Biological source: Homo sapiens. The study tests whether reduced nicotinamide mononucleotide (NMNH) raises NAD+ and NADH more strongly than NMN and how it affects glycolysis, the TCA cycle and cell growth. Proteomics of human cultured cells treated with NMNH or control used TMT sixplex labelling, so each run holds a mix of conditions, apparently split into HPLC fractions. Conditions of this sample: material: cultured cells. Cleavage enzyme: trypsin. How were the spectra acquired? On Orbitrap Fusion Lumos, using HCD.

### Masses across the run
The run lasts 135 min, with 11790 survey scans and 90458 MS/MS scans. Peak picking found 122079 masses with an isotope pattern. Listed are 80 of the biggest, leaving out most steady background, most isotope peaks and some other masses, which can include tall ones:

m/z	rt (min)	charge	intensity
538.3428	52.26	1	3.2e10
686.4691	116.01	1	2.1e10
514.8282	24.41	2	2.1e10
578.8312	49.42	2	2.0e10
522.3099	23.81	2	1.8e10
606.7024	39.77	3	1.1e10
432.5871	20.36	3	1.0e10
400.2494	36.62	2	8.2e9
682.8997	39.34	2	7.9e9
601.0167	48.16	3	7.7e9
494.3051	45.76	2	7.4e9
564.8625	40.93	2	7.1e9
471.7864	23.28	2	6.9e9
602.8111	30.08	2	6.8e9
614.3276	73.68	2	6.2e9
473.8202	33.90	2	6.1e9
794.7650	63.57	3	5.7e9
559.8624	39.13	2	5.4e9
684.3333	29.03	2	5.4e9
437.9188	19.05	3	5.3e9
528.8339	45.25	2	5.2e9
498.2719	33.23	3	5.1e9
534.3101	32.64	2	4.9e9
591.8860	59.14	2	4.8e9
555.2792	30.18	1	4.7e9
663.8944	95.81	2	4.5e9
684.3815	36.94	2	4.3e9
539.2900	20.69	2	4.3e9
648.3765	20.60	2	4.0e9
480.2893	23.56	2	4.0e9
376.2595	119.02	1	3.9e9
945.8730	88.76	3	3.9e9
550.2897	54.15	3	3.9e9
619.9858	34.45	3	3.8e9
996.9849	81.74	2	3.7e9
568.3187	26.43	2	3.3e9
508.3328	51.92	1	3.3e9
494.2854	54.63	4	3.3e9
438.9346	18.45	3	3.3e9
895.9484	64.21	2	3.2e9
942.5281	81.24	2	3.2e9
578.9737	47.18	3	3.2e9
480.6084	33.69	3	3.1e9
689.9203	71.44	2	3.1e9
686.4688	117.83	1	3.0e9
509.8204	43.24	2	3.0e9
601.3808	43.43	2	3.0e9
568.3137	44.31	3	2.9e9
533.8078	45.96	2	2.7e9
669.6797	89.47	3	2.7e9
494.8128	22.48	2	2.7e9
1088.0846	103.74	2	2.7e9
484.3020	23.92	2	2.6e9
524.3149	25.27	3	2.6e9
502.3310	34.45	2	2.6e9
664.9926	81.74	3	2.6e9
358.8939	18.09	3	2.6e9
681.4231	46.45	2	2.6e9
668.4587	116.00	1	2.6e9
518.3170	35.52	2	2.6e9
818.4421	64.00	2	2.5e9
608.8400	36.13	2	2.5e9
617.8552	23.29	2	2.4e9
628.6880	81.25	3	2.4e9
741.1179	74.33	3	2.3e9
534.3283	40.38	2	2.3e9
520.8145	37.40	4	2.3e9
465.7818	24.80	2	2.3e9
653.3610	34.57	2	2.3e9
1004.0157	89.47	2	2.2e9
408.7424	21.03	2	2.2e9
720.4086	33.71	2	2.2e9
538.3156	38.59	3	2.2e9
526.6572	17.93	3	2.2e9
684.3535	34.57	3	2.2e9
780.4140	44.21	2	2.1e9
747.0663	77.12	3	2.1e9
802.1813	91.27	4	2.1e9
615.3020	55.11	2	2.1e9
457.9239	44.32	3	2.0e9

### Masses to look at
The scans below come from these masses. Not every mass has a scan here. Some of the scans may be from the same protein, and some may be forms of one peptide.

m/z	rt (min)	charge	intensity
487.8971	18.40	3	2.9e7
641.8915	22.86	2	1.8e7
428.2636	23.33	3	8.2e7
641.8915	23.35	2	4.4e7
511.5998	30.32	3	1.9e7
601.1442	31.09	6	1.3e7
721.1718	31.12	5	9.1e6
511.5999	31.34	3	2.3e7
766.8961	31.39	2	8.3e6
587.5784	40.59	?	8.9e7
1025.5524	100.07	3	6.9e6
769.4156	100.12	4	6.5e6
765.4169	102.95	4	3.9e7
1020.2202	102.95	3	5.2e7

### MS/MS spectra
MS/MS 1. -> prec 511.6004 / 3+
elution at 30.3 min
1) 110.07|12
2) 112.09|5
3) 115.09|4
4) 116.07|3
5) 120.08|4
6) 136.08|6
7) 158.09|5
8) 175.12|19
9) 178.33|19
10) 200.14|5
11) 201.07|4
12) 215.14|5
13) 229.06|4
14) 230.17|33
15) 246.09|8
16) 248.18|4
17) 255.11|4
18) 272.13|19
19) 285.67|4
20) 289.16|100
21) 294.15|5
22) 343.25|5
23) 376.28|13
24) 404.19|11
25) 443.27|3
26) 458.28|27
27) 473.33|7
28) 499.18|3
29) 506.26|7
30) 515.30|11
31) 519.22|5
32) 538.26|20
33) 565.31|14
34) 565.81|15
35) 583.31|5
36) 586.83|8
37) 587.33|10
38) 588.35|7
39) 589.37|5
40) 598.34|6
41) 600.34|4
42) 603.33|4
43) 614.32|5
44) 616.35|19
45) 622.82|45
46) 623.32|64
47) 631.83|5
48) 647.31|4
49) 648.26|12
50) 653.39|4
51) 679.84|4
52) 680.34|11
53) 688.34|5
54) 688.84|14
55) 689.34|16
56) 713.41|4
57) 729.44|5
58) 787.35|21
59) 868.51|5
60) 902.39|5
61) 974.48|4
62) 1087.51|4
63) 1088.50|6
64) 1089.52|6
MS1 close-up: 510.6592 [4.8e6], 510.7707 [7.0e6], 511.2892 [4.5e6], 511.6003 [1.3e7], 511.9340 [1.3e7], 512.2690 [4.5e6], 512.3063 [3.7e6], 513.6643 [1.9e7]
Identified fragments:
- y1 +R, 175.12
- y2 +N, 289.16
- y3 +D, 404.19
- y4 +D, 519.22
- y5 +E, 648.26
- y9²⁺, 538.26
- b1 +[TMT6plex]-L, 343.25
- b2 +N[Deamidated], 458.28
- b3 +G, 515.30
- b4 +T, 616.35
- b5 +L, 729.44
- b6²⁺ +R, 443.27
- b8²⁺ +ED, 565.31
- b9²⁺ +D, 622.82
- b10²⁺ +N, 679.84
- y1-NH3, 158.09
- y2-NH3, 272.13
- b4-H2O, 598.34
- b6-NH3, 868.51
- a4, 588.35
- internal-TL, 215.14
- imm(R-NH3), 112.09
- cleaved tag, 230.17
- b8²⁺ M+1, 565.81
- b9²⁺ M+1, 623.32
Proposed sequence: [TMT6plex]-LN[Deamidated]GTLREDDNR
Probability: 99%
Source protein: Splicing factor 1 (SF1, Q15637)

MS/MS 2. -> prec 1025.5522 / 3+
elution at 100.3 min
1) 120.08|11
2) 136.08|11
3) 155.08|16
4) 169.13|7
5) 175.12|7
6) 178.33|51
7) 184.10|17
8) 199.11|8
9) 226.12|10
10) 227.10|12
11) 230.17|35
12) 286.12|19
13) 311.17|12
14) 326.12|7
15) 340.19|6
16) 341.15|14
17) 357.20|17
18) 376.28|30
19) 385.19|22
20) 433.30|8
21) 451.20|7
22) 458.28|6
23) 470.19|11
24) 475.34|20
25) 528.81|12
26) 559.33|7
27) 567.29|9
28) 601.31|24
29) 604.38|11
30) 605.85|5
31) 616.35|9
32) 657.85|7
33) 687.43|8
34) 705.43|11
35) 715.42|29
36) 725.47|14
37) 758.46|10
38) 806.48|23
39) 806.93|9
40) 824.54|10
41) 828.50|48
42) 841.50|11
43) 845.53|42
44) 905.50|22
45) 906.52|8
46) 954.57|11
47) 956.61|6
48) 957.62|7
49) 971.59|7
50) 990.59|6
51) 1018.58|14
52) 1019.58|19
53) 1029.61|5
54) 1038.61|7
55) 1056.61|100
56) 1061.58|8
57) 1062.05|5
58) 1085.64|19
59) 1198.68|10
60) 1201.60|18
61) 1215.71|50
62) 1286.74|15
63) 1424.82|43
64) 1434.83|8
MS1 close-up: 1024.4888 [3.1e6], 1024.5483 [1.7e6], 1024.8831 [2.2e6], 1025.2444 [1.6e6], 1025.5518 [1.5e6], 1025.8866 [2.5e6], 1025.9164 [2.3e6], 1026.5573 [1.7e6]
Identified fragments:
- y1 +R, 175.12
- y7, 725.47
- y8 +V, 824.54
- y9 +F, 971.59
- y10 +N, 1085.64
- y13 +PEI, 1424.82
- b5, 758.46
- b6 +M[Oxidation], 905.50
- b7 +I, 1018.58
- y9-NH3, 954.57
- b6-CH4SO, 841.50
- imm(F), 120.08
- imm(Y), 136.08
- cleaved tag, 230.17
Proposed sequence: VSDK[TMT6plex]VM[Oxidation]IPQDEYPEINFVGLLIGPR
Probability: 90%
Source protein: Splicing factor 1 (SF1, Q15637)

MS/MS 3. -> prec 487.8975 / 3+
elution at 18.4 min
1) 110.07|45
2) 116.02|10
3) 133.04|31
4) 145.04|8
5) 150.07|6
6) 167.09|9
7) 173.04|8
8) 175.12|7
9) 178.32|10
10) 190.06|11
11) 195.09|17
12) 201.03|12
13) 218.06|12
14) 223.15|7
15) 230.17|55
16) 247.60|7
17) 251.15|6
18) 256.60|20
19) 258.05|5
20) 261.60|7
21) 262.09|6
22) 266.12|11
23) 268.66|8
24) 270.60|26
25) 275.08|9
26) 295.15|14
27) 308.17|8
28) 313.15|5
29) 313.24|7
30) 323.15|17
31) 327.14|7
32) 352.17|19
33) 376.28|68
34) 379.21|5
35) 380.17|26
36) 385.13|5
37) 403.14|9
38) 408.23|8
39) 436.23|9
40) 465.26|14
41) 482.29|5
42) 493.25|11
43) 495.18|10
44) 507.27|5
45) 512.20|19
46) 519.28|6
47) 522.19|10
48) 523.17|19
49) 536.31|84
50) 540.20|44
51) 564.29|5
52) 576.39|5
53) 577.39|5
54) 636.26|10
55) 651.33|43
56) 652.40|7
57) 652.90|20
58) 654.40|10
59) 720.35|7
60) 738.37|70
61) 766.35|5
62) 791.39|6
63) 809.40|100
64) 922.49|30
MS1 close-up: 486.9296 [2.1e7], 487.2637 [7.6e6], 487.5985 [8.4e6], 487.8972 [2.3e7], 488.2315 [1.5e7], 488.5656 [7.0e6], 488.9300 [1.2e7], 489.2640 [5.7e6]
Identified fragments:
- y1 +K[TMT6plex], 376.28
- y2 +C[Carbamidomethyl], 536.31
- y2²⁺, 268.66
- y3 +D, 651.33
- y4 +S, 738.37
- y5 +A, 809.40
- y6 +I, 922.49
- b2 +C[Carbamidomethyl]G, 218.06
- b3 +G, 275.08
- b5 +AG, 403.14
- b6 +H, 540.20
- b6²⁺, 270.60
- b7²⁺ +I, 327.14
- y2-NH3, 519.28
- y4-H2O, 720.35
- y5-H2O, 791.39
- b5-H2O, 385.13
- b6-H2O, 522.19
- b6-H2O²⁺, 261.60
- a1, 133.04
- a2, 190.06
- a6, 512.20
- internal-GH-CO, 167.09
- internal-GH, 195.09
- internal-HI-CO, 223.15
- internal-HI, 251.15
- internal-AGH, 266.12
- internal-GHI, 308.17
- internal-GAGH, 323.15
- internal-AGHI, 379.21
- imm(H), 110.07
- cleaved tag, 230.17
Proposed sequence: C[Carbamidomethyl]GGAGHIASDC[Carbamidomethyl]K[TMT6plex]
Probability: 99%
Source protein: Splicing factor 1 (SF1, Q15637)

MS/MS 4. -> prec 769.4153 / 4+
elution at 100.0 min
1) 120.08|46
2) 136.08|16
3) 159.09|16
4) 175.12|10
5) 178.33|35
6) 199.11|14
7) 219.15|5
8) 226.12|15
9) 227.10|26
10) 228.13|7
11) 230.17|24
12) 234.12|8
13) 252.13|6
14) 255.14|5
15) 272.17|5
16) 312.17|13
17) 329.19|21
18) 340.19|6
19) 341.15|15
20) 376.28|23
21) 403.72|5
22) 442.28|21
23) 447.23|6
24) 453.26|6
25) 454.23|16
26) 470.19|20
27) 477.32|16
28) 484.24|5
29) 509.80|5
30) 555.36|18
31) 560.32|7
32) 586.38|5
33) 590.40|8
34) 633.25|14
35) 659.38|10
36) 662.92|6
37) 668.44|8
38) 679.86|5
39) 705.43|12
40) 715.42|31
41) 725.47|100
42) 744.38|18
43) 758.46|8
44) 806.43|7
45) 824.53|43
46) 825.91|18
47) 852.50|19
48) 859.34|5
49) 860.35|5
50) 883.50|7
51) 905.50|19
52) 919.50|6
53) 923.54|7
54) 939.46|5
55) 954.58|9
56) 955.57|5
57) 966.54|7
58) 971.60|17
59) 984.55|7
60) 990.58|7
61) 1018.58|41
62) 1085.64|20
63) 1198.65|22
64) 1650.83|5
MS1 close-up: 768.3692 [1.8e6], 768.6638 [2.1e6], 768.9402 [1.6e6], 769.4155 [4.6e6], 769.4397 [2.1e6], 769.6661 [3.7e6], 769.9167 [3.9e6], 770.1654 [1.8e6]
The same neutral mass as scan 2, at another charge and at about the same time. Shared peaks include scan 2's b5, b6, b7, y1, y7, y8, y9 and y10.
Identified fragments:
- y1 +R, 175.12
- y2 +P, 272.17
- y3 +G, 329.19
- y4 +I, 442.28
- y5 +L, 555.36
- y6 +L, 668.44
- y7 +G, 725.47
- y8 +V, 824.53
- y9 +F, 971.60
- y10 +N, 1085.64
- b5, 758.46
- b6 +M[Oxidation], 905.50
- b6²⁺, 453.26
- b7 +I, 1018.58
- b7²⁺, 509.80
- b10²⁺ +PQD, 679.86
- b11²⁺ +E, 744.38
- b12 +Y, 1650.83
- b12²⁺, 825.91
- y2-NH3, 255.14
- y3-NH3, 312.17
- y9-NH3, 954.58
- a7, 990.58
- internal-PE-CO, 199.11
- internal-PQ, 226.12
- internal-PE, 227.10
- internal-IN, 228.13
- internal-PEI, 340.19
- internal-PQD, 341.15
- internal-IPQD, 454.23
- internal-PQDE, 470.19
- internal-SDK[TMT6plex], 560.32
- internal-PQDEY, 633.25
- imm(F), 120.08
- imm(Y), 136.08
- cleaved tag, 230.17
Proposed sequence: VSDK[TMT6plex]VM[Oxidation]IPQDEYPEINFVGLLIGPR
Probability: 99%
Source protein: Splicing factor 1 (SF1, Q15637)

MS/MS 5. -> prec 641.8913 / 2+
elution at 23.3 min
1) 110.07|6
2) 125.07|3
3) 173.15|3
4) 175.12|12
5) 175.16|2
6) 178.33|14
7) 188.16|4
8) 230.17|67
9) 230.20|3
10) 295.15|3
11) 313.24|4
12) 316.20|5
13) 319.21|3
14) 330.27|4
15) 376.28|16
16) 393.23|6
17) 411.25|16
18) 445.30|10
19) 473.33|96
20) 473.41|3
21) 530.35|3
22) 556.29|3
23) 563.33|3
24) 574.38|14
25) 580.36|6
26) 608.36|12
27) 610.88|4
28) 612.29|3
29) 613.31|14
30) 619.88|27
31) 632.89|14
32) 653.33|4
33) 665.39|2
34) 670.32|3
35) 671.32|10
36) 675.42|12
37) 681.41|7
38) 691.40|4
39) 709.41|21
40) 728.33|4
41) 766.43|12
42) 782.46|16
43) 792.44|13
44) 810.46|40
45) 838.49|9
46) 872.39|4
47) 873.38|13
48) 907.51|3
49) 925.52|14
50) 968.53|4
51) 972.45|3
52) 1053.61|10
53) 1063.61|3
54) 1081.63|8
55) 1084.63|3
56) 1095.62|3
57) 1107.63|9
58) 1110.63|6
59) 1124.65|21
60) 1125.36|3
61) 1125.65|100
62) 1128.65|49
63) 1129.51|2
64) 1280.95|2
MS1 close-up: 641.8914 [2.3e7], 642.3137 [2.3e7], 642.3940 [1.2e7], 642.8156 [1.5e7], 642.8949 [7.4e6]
Identified fragments:
- y1 +K[TMT6plex], 376.28
- y2 +P, 473.33
- y3 +T, 574.38
- y4 +T, 675.42
- y5 +Y, 838.49
- y6 +S, 925.52
- b2 +K[TMT6plex]S, 445.30
- b3 +Y, 608.36
- b4 +T, 709.41
- b5 +T, 810.46
- b6 +P, 907.51
- b4-H2O, 691.40
- b5-H2O, 792.44
- a1, 330.27
- a3, 580.36
- a4, 681.41
- a5, 782.46
- precursor-H2O²⁺, 632.89
- cleaved tag, 230.17
Proposed sequence: K[TMT6plex]SYTTPK[TMT6plex]
Probability: 45%
Alternative assignments: [TMT6plex]-KSYTTPK[TMT6plex], 45%
Source protein: Ubiquitin-ribosomal protein eS31 fusion protein (RPS27A, P62979)

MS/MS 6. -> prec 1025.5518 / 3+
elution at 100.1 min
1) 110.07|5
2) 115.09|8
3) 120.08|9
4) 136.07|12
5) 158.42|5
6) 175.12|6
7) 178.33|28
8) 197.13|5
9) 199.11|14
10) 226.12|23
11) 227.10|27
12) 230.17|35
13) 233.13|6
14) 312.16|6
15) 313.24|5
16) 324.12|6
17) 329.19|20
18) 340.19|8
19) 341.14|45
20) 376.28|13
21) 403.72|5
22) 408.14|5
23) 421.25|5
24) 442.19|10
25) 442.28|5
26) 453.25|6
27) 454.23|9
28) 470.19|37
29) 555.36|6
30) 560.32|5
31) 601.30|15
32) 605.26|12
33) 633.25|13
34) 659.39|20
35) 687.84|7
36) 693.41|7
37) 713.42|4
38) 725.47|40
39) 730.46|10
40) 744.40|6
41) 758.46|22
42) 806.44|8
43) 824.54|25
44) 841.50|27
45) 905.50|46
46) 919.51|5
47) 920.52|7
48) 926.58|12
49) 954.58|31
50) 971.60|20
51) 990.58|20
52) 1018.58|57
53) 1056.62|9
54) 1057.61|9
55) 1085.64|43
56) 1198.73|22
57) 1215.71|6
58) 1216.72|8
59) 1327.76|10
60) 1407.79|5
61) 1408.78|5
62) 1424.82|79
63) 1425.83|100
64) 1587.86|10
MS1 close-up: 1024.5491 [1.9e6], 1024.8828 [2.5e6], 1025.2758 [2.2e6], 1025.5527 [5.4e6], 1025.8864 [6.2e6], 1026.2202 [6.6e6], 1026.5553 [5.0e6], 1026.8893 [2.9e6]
The same precursor as scan 2 and at about the same time. The peaks in common include that scan's b6, b7, y1, y7, y8, y9, y10 and y13.
Identified fragments:
- y1 +R, 175.12
- y3 +GP, 329.19
- y4 +I, 442.28
- y5 +L, 555.36
- y7 +GL, 725.47
- y8 +V, 824.54
- y9 +F, 971.60
- y10 +N, 1085.64
- y11 +I, 1198.73
- y12 +E, 1327.76
- y13 +P, 1424.82
- b4, 659.39
- b5 +V, 758.46
- b6 +M[Oxidation], 905.50
- b6²⁺, 453.25
- b7 +I, 1018.58
- y3-NH3, 312.16
- y9-NH3, 954.58
- y13-NH3, 1407.79
- b6-CH4SO, 841.50
- a5, 730.46
- a7, 990.58
- internal-PE-CO, 199.11
- internal-PQ, 226.12
- internal-PE, 227.10
- internal-PEI, 340.19
- internal-PQD, 341.14
- internal-DEY, 408.14
- internal-IPQD, 454.23
- internal-PQDE, 470.19
- internal-SDK[TMT6plex], 560.32
- internal-PQDEY, 633.25
- imm(F), 120.08
- imm(Y), 136.07
- cleaved tag, 230.17
- y13 M+1, 1425.83
Proposed sequence: VSDK[TMT6plex]VM[Oxidation]IPQDEYPEINFVGLLIGPR
Probability: 99%
Source protein: Splicing factor 1 (SF1, Q15637)

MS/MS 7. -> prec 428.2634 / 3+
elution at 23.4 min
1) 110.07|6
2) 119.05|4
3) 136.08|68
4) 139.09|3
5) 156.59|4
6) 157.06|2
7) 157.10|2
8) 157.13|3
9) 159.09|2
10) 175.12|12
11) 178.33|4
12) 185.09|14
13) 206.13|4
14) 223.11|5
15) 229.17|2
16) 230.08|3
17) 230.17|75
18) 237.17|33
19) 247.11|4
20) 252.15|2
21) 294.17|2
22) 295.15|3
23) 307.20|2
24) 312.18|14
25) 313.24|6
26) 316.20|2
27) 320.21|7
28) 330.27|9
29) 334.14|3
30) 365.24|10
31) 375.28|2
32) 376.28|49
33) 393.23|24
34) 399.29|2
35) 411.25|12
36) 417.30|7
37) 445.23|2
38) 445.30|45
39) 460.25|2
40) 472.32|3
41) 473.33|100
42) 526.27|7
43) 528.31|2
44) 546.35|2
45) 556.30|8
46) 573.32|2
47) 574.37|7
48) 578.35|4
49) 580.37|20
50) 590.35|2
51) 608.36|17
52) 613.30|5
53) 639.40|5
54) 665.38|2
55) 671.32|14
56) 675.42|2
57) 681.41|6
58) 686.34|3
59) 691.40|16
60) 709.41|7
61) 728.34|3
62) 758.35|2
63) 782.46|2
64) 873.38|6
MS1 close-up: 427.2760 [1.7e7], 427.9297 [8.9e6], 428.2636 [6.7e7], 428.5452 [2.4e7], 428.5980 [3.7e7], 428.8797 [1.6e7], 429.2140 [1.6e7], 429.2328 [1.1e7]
Identified fragments:
- y1 +K[TMT6plex], 376.28
- y2 +P, 473.33
- y2²⁺, 237.17
- y3 +T, 574.37
- y4 +T, 675.42
- b2 +K[TMT6plex]S, 445.30
- b3 +Y, 608.36
- b4 +T, 709.41
- b3-H2O, 590.35
- b4-H2O, 691.40
- a1, 330.27
- a2, 417.30
- a3, 580.37
- a4, 681.41
- imm(Y), 136.08
- cleaved tag, 230.17
Proposed sequence: K[TMT6plex]SYTTPK[TMT6plex]
Probability: 70%
Source protein: Ubiquitin-ribosomal protein eS31 fusion protein (RPS27A, P62979), if the peptide is right

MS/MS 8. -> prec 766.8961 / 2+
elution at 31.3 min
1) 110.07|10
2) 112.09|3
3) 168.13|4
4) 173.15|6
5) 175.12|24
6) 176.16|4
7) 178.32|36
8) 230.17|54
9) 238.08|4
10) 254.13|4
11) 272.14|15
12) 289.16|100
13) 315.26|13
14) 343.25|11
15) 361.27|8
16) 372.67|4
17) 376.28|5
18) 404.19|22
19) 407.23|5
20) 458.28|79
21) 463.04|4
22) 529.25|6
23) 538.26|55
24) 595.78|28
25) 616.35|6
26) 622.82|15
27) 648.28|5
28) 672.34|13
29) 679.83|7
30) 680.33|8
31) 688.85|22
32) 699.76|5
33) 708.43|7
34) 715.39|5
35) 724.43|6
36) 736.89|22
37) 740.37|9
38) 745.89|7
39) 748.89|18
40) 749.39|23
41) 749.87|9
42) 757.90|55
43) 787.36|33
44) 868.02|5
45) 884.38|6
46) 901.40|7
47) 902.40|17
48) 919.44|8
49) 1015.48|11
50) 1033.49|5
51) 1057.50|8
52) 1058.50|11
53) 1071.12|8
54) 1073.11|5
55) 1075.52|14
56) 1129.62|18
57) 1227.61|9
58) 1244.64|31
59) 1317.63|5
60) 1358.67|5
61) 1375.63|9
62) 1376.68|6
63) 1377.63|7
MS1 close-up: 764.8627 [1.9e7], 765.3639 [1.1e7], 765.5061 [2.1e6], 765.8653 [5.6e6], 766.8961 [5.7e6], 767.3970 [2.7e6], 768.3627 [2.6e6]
Same neutral mass as scan 1, in a different charge state. The peaks in common include that scan's b1, b2, b4, b9²⁺, y1, y2, y3 and y9²⁺.
Identified fragments:
- y1 +R, 175.12
- y2 +N, 289.16
- y3 +D, 404.19
- y9, 1075.52
- y9²⁺, 538.26
- y10²⁺ +N[Deamidated], 595.78
- b1 +[TMT6plex]-L, 343.25
- b2 +N[Deamidated], 458.28
- b4 +GT, 616.35
- b8, 1129.62
- b9 +D, 1244.64
- b9²⁺, 622.82
- b10 +N, 1358.67
- y2-NH3, 272.14
- y9-H2O, 1057.50
- y9-NH3, 1058.50
- y9-H2O²⁺, 529.25
- b9-NH3, 1227.61
- a1, 315.26
- precursor-H2O²⁺, 757.90
- imm(R-NH3), 112.09
- cleaved tag, 230.17
Proposed sequence: [TMT6plex]-LN[Deamidated]GTLREDDNR
Probability: 99%
Source protein: Splicing factor 1 (SF1, Q15637)

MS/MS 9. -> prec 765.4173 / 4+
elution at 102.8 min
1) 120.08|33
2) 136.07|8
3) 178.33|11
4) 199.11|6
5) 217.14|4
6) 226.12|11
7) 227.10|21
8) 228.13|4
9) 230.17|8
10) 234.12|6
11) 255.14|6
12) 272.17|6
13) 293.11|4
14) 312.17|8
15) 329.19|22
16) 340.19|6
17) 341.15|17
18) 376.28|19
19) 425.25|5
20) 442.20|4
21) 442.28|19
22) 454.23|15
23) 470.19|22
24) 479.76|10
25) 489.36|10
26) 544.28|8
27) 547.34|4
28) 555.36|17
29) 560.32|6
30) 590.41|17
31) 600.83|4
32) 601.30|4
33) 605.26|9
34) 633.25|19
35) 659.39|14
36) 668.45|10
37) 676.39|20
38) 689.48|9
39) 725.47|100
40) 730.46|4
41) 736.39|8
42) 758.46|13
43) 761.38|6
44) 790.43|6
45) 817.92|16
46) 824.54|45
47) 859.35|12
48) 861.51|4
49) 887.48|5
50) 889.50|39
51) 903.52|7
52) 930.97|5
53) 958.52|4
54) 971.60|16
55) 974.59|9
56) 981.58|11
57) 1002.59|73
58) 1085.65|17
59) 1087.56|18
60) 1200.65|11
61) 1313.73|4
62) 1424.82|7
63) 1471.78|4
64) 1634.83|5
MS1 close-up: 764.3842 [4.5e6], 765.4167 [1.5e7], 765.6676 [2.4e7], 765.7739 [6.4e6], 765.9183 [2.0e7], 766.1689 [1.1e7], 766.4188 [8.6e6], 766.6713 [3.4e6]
Against scan 4, this peptide measures about 15.99 Da lighter. Shared peaks include that scan's y3, y4, y5, y6, y7, y8, y9 and y10. Moved by the same mass, divided by the ion's charge: scan 4's b6 to 889.50, b7 to 1002.59, b11²⁺ to 736.39, b12 to 1634.83, b12²⁺ to 817.92.
Identified fragments:
- y2 +PR, 272.17
- y3 +G, 329.19
- y4 +I, 442.28
- y5 +L, 555.36
- y6 +L, 668.45
- y7 +G, 725.47
- y8 +V, 824.54
- y9 +F, 971.60
- y10 +N, 1085.65
- y13 +PEI, 1424.82
- b4, 659.39
- b5 +V, 758.46
- b6 +M, 889.50
- b7 +I, 1002.59
- b11, 1471.78
- b11²⁺, 736.39
- b12 +Y, 1634.83
- b12²⁺, 817.92
- b14²⁺ +PE, 930.97
- y2-NH3, 255.14
- y3-NH3, 312.17
- y4-NH3, 425.25
- a5, 730.46
- a6, 861.51
- a7, 974.59
- internal-PE-CO, 199.11
- internal-PQ, 226.12
- internal-PE, 227.10
- internal-IN, 228.13
- internal-EY, 293.11
- internal-PEI, 340.19
- internal-PQD, 341.15
- internal-IPQD, 454.23
- internal-PQDE, 470.19
- internal-SDK[TMT6plex], 560.32
- internal-PQDEY, 633.25
- imm(F), 120.08
- imm(Y), 136.07
- cleaved tag, 230.17
Proposed sequence: VSDK[TMT6plex]VMIPQDEYPEINFVGLLIGPR
Probability: 99%
Source protein: Splicing factor 1 (SF1, Q15637)

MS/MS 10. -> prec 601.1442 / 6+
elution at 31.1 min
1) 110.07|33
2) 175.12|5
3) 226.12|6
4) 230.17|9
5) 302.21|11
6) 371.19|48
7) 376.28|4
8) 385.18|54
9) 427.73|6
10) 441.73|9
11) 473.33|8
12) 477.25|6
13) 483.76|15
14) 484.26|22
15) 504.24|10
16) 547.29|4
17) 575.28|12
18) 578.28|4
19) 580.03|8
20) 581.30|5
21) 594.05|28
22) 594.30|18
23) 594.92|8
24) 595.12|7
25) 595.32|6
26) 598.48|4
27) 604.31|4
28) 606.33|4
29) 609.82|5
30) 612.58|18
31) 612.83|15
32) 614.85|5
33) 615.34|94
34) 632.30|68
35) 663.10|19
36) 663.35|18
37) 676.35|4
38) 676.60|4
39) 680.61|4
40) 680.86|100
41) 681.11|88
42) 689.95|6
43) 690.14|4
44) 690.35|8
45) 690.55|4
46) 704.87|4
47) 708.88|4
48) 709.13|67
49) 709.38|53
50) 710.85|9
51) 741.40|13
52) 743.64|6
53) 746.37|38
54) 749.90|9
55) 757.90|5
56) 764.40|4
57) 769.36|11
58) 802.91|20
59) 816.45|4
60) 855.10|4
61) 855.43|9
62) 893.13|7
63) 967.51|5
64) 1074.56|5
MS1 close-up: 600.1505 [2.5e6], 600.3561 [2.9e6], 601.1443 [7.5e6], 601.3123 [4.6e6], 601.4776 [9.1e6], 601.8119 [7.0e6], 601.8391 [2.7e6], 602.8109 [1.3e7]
Identified fragments:
- y1 +R, 175.12
- y3²⁺ +K[TMT6plex]A, 302.21
- y9²⁺, 615.34
- y12²⁺ +PGD, 749.90
- b3 +[TMT6plex]-C[Carbamidomethyl]GG, 504.24
- b4 +A, 575.28
- b5 +G, 632.30
- b6 +H, 769.36
- b6²⁺, 385.18
- b7²⁺ +I, 441.73
- b8²⁺ +A, 477.25
- b10²⁺ +SD, 578.28
- a4, 547.29
- a5, 604.31
- imm(H), 110.07
- cleaved tag, 230.17
Proposed sequence: [TMT6plex]-C[Carbamidomethyl]GGAGHIASDC[Carbamidomethyl]K[TMT6plex]FQRPGDPQSAQDK[TMT6plex]AR
Probability: 90%
Source protein: Splicing factor 1 (SF1, Q15637)

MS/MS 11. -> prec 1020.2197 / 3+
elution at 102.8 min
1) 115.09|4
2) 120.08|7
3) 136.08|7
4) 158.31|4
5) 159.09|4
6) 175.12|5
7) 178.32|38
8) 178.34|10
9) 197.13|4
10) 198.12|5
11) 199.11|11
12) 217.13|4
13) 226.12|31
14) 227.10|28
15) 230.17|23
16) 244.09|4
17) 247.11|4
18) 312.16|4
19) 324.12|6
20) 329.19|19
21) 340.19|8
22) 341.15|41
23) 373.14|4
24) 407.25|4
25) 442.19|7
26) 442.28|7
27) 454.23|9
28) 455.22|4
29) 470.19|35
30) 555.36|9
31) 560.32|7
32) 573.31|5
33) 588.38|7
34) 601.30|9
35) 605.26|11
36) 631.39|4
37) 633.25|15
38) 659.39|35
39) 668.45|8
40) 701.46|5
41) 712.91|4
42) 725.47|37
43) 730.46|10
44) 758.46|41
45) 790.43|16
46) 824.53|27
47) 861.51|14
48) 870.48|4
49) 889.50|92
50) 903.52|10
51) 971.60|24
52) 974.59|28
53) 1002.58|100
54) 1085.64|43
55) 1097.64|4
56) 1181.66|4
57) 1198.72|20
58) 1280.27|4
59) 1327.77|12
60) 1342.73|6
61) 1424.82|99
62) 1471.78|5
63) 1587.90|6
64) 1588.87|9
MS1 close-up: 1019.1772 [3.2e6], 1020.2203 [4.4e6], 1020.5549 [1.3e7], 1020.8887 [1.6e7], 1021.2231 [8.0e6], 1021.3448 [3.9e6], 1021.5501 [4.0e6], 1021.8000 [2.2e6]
The same neutral mass as scan 9, at another charge and at about the same time. Shared peaks include scan 9's y4, y5, y6, y7, y8, y9, y10 and y13.
Identified fragments:
- y1 +R, 175.12
- y3 +GP, 329.19
- y4 +I, 442.28
- y5 +L, 555.36
- y6 +L, 668.45
- y7 +G, 725.47
- y8 +V, 824.53
- y9 +F, 971.60
- y10 +N, 1085.64
- y11 +I, 1198.72
- y12 +E, 1327.77
- y13 +P, 1424.82
- y13²⁺, 712.91
- y14 +Y, 1587.90
- b4, 659.39
- b5 +V, 758.46
- b6 +M, 889.50
- b7 +I, 1002.58
- b10 +PQD, 1342.73
- b11 +E, 1471.78
- y3-NH3, 312.16
- a4, 631.39
- a5, 730.46
- a6, 861.51
- a7, 974.59
- internal-PQ-CO, 198.12
- internal-PE-CO, 199.11
- internal-PQ, 226.12
- internal-PE, 227.10
- internal-QD, 244.09
- internal-PEI, 340.19
- internal-PQD, 341.15
- internal-QDE, 373.14
- internal-IPQD, 454.23
- internal-PQDE, 470.19
- internal-SDK[TMT6plex], 560.32
- internal-PEINF, 601.30
- internal-PQDEY, 633.25
- imm(F), 120.08
- imm(Y), 136.08
- cleaved tag, 230.17
Proposed sequence: VSDK[TMT6plex]VMIPQDEYPEINFVGLLIGPR
Probability: 99%
Source protein: Splicing factor 1 (SF1, Q15637)

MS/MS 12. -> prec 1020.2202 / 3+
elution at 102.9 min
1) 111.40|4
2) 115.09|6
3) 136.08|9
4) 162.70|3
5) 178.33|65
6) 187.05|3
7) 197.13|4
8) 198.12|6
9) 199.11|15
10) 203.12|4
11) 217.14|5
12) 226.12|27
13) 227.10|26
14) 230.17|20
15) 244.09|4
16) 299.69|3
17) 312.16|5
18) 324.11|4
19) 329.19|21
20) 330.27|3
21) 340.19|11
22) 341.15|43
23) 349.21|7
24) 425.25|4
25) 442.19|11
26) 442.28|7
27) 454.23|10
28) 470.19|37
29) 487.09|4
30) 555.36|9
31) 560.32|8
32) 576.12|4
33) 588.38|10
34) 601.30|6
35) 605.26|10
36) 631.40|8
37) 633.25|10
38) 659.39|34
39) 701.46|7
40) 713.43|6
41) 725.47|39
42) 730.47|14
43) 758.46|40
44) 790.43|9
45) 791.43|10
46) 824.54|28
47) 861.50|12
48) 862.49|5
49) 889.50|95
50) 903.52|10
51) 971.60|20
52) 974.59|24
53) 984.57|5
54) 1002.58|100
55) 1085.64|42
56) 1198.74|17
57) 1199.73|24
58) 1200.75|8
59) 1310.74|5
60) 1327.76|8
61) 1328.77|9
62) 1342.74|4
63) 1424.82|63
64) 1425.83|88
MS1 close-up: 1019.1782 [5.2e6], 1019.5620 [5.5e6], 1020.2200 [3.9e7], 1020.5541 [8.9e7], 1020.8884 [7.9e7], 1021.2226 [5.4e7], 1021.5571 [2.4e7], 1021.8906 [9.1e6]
Same neutral mass as scan 9, at another charge and at about the same time. The peaks in common include that scan's y3, y4, y5, y7, y8, y9, y10 and y13.
Identified fragments:
- y3 +GPR, 329.19
- y4 +I, 442.28
- y5 +L, 555.36
- y7 +GL, 725.47
- y8 +V, 824.54
- y9 +F, 971.60
- y10 +N, 1085.64
- y11 +I, 1198.74
- y13 +PE, 1424.82
- b4, 659.39
- b5 +V, 758.46
- b6 +M, 889.50
- b7 +I, 1002.58
- y3-NH3, 312.16
- y4-NH3, 425.25
- y12-NH3, 1310.74
- b7-H2O, 984.57
- a4, 631.40
- a5, 730.47
- a6, 861.50
- a7, 974.59
- internal-PQ-CO, 198.12
- internal-PE-CO, 199.11
- internal-PQ, 226.12
- internal-PE, 227.10
- internal-QD, 244.09
- internal-PEI, 340.19
- internal-PQD, 341.15
- internal-IPQD, 454.23
- internal-PQDE, 470.19
- internal-SDK[TMT6plex], 560.32
- internal-K[TMT6plex]VM, 588.38
- internal-PEINF, 601.30
- internal-PQDEY, 633.25
- internal-K[TMT6plex]VMI, 701.46
- imm(Y), 136.08
- cleaved tag, 230.17
- y13 M+1, 1425.83
Proposed sequence: VSDK[TMT6plex]VMIPQDEYPEINFVGLLIGPR
Probability: 99%
Source protein: Splicing factor 1 (SF1, Q15637)

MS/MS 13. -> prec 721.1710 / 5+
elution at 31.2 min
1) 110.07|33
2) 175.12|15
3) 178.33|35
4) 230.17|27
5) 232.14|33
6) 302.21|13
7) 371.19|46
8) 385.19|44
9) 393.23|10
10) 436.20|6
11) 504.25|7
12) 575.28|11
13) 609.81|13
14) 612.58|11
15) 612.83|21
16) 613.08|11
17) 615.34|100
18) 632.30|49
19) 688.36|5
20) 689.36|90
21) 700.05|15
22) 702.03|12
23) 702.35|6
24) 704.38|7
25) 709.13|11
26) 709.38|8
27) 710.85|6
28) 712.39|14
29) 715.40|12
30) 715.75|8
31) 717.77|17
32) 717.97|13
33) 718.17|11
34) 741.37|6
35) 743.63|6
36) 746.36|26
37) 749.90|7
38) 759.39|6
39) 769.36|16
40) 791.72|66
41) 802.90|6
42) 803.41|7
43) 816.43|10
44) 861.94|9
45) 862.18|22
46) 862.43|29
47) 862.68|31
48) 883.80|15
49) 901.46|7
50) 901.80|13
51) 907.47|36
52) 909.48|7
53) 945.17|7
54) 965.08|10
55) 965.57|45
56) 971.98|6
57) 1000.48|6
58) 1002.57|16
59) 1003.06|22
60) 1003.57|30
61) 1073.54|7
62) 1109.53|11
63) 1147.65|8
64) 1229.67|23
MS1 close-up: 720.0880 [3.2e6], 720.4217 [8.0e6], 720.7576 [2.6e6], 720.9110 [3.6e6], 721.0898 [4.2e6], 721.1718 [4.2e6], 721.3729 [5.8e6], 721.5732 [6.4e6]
The same neutral mass as scan 10, in a different charge state and at about the same time. Recurring here: that scan's b4, b5, b6, b6²⁺, y1, y3²⁺, y9²⁺ and y12²⁺.
Identified fragments:
- y1 +R, 175.12
- y3²⁺ +K[TMT6plex]A, 302.21
- y9, 1229.67
- y9²⁺, 615.34
- y12²⁺ +PGD, 749.90
- y17³⁺, 816.43
- y19³⁺ +SD, 883.80
- y20³⁺ +A, 907.47
- y21³⁺ +I, 945.17
- b3 +[TMT6plex]-C[Carbamidomethyl]GG, 504.25
- b4 +A, 575.28
- b5 +G, 632.30
- b6 +H, 769.36
- b6²⁺, 385.19
- b15³⁺, 702.03
- b18³⁺ +PGD, 791.72
- b24³⁺, 1000.48
- b13-H2O²⁺, 901.46
- a6, 741.37
- precursor-NH3⁵⁺, 717.77
- imm(H), 110.07
- cleaved tag, 230.17
- precursor-NH3⁵⁺ M+1, 717.97
- precursor-NH3⁵⁺ M+2, 718.17
Proposed sequence: [TMT6plex]-C[Carbamidomethyl]GGAGHIASDC[Carbamidomethyl]K[TMT6plex]FQRPGDPQSAQDK[TMT6plex]AR
Probability: 90%
Source protein: Splicing factor 1 (SF1, Q15637)

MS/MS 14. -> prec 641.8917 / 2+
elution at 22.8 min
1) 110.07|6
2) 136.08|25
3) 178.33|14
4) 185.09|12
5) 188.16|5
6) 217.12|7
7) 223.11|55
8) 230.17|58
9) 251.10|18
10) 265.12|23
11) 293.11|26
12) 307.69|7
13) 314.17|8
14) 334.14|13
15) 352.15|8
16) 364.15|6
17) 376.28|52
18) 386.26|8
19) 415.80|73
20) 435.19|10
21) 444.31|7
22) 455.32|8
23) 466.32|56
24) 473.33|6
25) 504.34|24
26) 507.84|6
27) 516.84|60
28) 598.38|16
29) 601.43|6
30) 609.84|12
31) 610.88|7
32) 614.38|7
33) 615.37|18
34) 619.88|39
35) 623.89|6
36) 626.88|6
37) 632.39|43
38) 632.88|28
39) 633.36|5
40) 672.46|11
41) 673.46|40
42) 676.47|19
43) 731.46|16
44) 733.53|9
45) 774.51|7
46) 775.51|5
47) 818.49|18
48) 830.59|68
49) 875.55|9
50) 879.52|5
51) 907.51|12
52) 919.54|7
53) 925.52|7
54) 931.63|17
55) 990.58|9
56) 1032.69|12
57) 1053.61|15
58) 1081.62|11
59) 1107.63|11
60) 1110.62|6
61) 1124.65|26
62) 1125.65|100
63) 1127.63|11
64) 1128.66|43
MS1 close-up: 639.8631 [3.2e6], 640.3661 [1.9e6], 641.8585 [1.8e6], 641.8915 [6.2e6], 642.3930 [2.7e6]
Identified fragments:
- y1 +K[TMT6plex], 376.28
- y2 +K[TMT6plex], 733.53
- y3 +P, 830.59
- y4 +T, 931.63
- y4²⁺, 466.32
- y5 +T, 1032.69
- y5²⁺, 516.84
- y6²⁺ +Y, 598.38
- b2 +SY, 251.10
- b3 +T, 352.15
- b6 +TPK[TMT6plex], 907.51
- y5-H2O²⁺, 507.84
- b3-H2O, 334.14
- b4-H2O, 435.19
- a2, 223.11
- precursor-H2O²⁺, 632.88
- imm(Y), 136.08
- cleaved tag, 230.17
Proposed sequence: SYTTPK[TMT6plex]K[TMT6plex]
Probability: 99%
Source protein: Ubiquitin-ribosomal protein eS31 fusion protein (RPS27A, P62979)

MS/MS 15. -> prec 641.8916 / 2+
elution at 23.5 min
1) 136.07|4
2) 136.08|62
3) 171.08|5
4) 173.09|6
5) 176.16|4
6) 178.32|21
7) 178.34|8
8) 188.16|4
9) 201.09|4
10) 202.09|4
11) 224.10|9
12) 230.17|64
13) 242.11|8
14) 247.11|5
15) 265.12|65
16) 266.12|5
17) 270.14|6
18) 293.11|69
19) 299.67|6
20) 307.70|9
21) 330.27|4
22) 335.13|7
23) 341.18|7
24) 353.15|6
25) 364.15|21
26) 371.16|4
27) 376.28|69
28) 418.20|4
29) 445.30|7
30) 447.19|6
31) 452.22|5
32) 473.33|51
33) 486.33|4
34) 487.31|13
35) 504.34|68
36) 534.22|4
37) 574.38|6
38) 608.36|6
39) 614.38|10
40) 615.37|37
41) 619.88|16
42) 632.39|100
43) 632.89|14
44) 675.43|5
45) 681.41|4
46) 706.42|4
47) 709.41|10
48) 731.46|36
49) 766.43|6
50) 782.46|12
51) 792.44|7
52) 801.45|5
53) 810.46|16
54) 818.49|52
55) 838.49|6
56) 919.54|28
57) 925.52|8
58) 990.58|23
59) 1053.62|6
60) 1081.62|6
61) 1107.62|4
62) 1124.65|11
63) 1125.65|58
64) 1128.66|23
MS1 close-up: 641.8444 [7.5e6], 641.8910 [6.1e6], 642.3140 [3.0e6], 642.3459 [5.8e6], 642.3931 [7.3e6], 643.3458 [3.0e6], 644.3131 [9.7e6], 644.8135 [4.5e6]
Identified fragments:
- y1 +K[TMT6plex], 376.28
- y2 +P, 473.33
- y3 +T, 574.38
- y4 +T, 675.43
- y5 +Y, 838.49
- y6 +S, 925.52
- b2 +K[TMT6plex]S, 445.30
- b3 +Y, 608.36
- b4 +T, 709.41
- b5 +T, 810.46
- b5-H2O, 792.44
- a1, 330.27
- a4, 681.41
- a5, 782.46
- precursor-H2O²⁺, 632.89
- imm(Y), 136.08
- cleaved tag, 230.17
Proposed sequence: K[TMT6plex]SYTTPK[TMT6plex]
Probability: 75%
Alternative assignments: [TMT6plex]-KSYTTPK[TMT6plex], 15%
Source protein: Ubiquitin-ribosomal protein eS31 fusion protein (RPS27A, P62979)

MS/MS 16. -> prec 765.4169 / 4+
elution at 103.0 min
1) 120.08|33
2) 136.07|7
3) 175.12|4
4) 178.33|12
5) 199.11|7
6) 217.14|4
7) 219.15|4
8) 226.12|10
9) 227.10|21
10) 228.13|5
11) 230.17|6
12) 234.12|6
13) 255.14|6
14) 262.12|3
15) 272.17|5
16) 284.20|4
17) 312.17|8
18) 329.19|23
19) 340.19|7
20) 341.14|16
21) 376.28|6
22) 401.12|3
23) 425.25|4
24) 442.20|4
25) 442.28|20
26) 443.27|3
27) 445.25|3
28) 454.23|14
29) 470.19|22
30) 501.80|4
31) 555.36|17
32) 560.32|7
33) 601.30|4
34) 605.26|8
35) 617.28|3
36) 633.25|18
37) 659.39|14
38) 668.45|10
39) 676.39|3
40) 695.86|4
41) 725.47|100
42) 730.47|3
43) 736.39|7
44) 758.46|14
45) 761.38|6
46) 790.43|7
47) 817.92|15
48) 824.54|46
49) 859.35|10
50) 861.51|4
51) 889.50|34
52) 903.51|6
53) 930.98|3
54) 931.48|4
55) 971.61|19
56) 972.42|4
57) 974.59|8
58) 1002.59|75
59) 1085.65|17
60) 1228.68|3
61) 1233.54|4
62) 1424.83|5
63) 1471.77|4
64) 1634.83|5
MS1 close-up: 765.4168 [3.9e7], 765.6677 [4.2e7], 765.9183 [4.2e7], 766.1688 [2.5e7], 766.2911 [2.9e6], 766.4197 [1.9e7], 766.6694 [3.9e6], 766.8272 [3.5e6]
Same neutral mass as scan 12, in a different charge state and at about the same time. Recurring here: that scan's y3, y4, y5, y7, y8, y9, y10 and y13.
Identified fragments:
- y1 +R, 175.12
- y2 +P, 272.17
- y3 +G, 329.19
- y4 +I, 442.28
- y5 +L, 555.36
- y6 +L, 668.45
- y7 +G, 725.47
- y8 +V, 824.54
- y9 +F, 971.61
- y10 +N, 1085.65
- y13 +PEI, 1424.83
- b4, 659.39
- b5 +V, 758.46
- b6 +M, 889.50
- b6²⁺, 445.25
- b7 +I, 1002.59
- b7²⁺, 501.80
- b11, 1471.77
- b11²⁺, 736.39
- b12 +Y, 1634.83
- b12²⁺, 817.92
- b14²⁺ +PE, 930.98
- y2-NH3, 255.14
- y3-NH3, 312.17
- y4-NH3, 425.25
- a5, 730.47
- a6, 861.51
- a7, 974.59
- internal-PE-CO, 199.11
- internal-PQ, 226.12
- internal-PE, 227.10
- internal-IN, 228.13
- internal-NF-CO, 234.12
- internal-NF, 262.12
- internal-GLL, 284.20
- internal-PEI, 340.19
- internal-PQD, 341.14
- internal-IPQD, 454.23
- internal-PQDE, 470.19
- internal-SDK[TMT6plex], 560.32
- internal-PEINF, 601.30
- internal-PQDEY, 633.25
- imm(F), 120.08
- imm(Y), 136.07
- cleaved tag, 230.17
- b14²⁺ M+1, 931.48
Proposed sequence: VSDK[TMT6plex]VMIPQDEYPEINFVGLLIGPR
Probability: 99%
Source protein: Splicing factor 1 (SF1, Q15637)

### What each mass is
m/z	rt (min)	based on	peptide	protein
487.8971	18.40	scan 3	C[Carbamidomethyl]GGAGHIASDC[Carbamidomethyl]K[TMT6plex]	SF1
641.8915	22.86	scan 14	SYTTPK[TMT6plex]K[TMT6plex]	RPS27A
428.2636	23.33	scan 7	K[TMT6plex]SYTTPK[TMT6plex] (uncertain)	RPS27A, if the peptide is right
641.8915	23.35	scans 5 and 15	K[TMT6plex]SYTTPK[TMT6plex] (site uncertain)	RPS27A
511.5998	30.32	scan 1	[TMT6plex]-LN[Deamidated]GTLREDDNR	SF1
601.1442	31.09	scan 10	[TMT6plex]-C[Carbamidomethyl]GGAGHIASDC[Carbamidomethyl]K[TMT6plex]FQRPGDPQSAQDK[TMT6plex]AR	SF1
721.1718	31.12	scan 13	[TMT6plex]-C[Carbamidomethyl]GGAGHIASDC[Carbamidomethyl]K[TMT6plex]FQRPGDPQSAQDK[TMT6plex]AR	SF1
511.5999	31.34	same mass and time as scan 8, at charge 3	[TMT6plex]-LN[Deamidated]GTLREDDNR	SF1
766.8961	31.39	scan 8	[TMT6plex]-LN[Deamidated]GTLREDDNR	SF1
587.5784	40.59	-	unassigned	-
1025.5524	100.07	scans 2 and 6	VSDK[TMT6plex]VM[Oxidation]IPQDEYPEINFVGLLIGPR	SF1
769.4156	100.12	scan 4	VSDK[TMT6plex]VM[Oxidation]IPQDEYPEINFVGLLIGPR	SF1
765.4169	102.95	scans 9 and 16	VSDK[TMT6plex]VMIPQDEYPEINFVGLLIGPR	SF1
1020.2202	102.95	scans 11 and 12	VSDK[TMT6plex]VMIPQDEYPEINFVGLLIGPR	SF1

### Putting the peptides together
- Scans 1, 2, 3, 4, 6, 8, 9, 10, 11, 12, 13 and 16: 4 peptides of Splicing factor 1 (SF1, Q15637). These scans cover residues 136-160, 250-260 and 282-308 of its 639 residues.
- Scans 5, 14 and 15: 2 peptides of Ubiquitin-ribosomal protein eS31 fusion protein (RPS27A, P62979). These scans cover residues 83-90 of its 156 residues. Scan 7 may belong here too.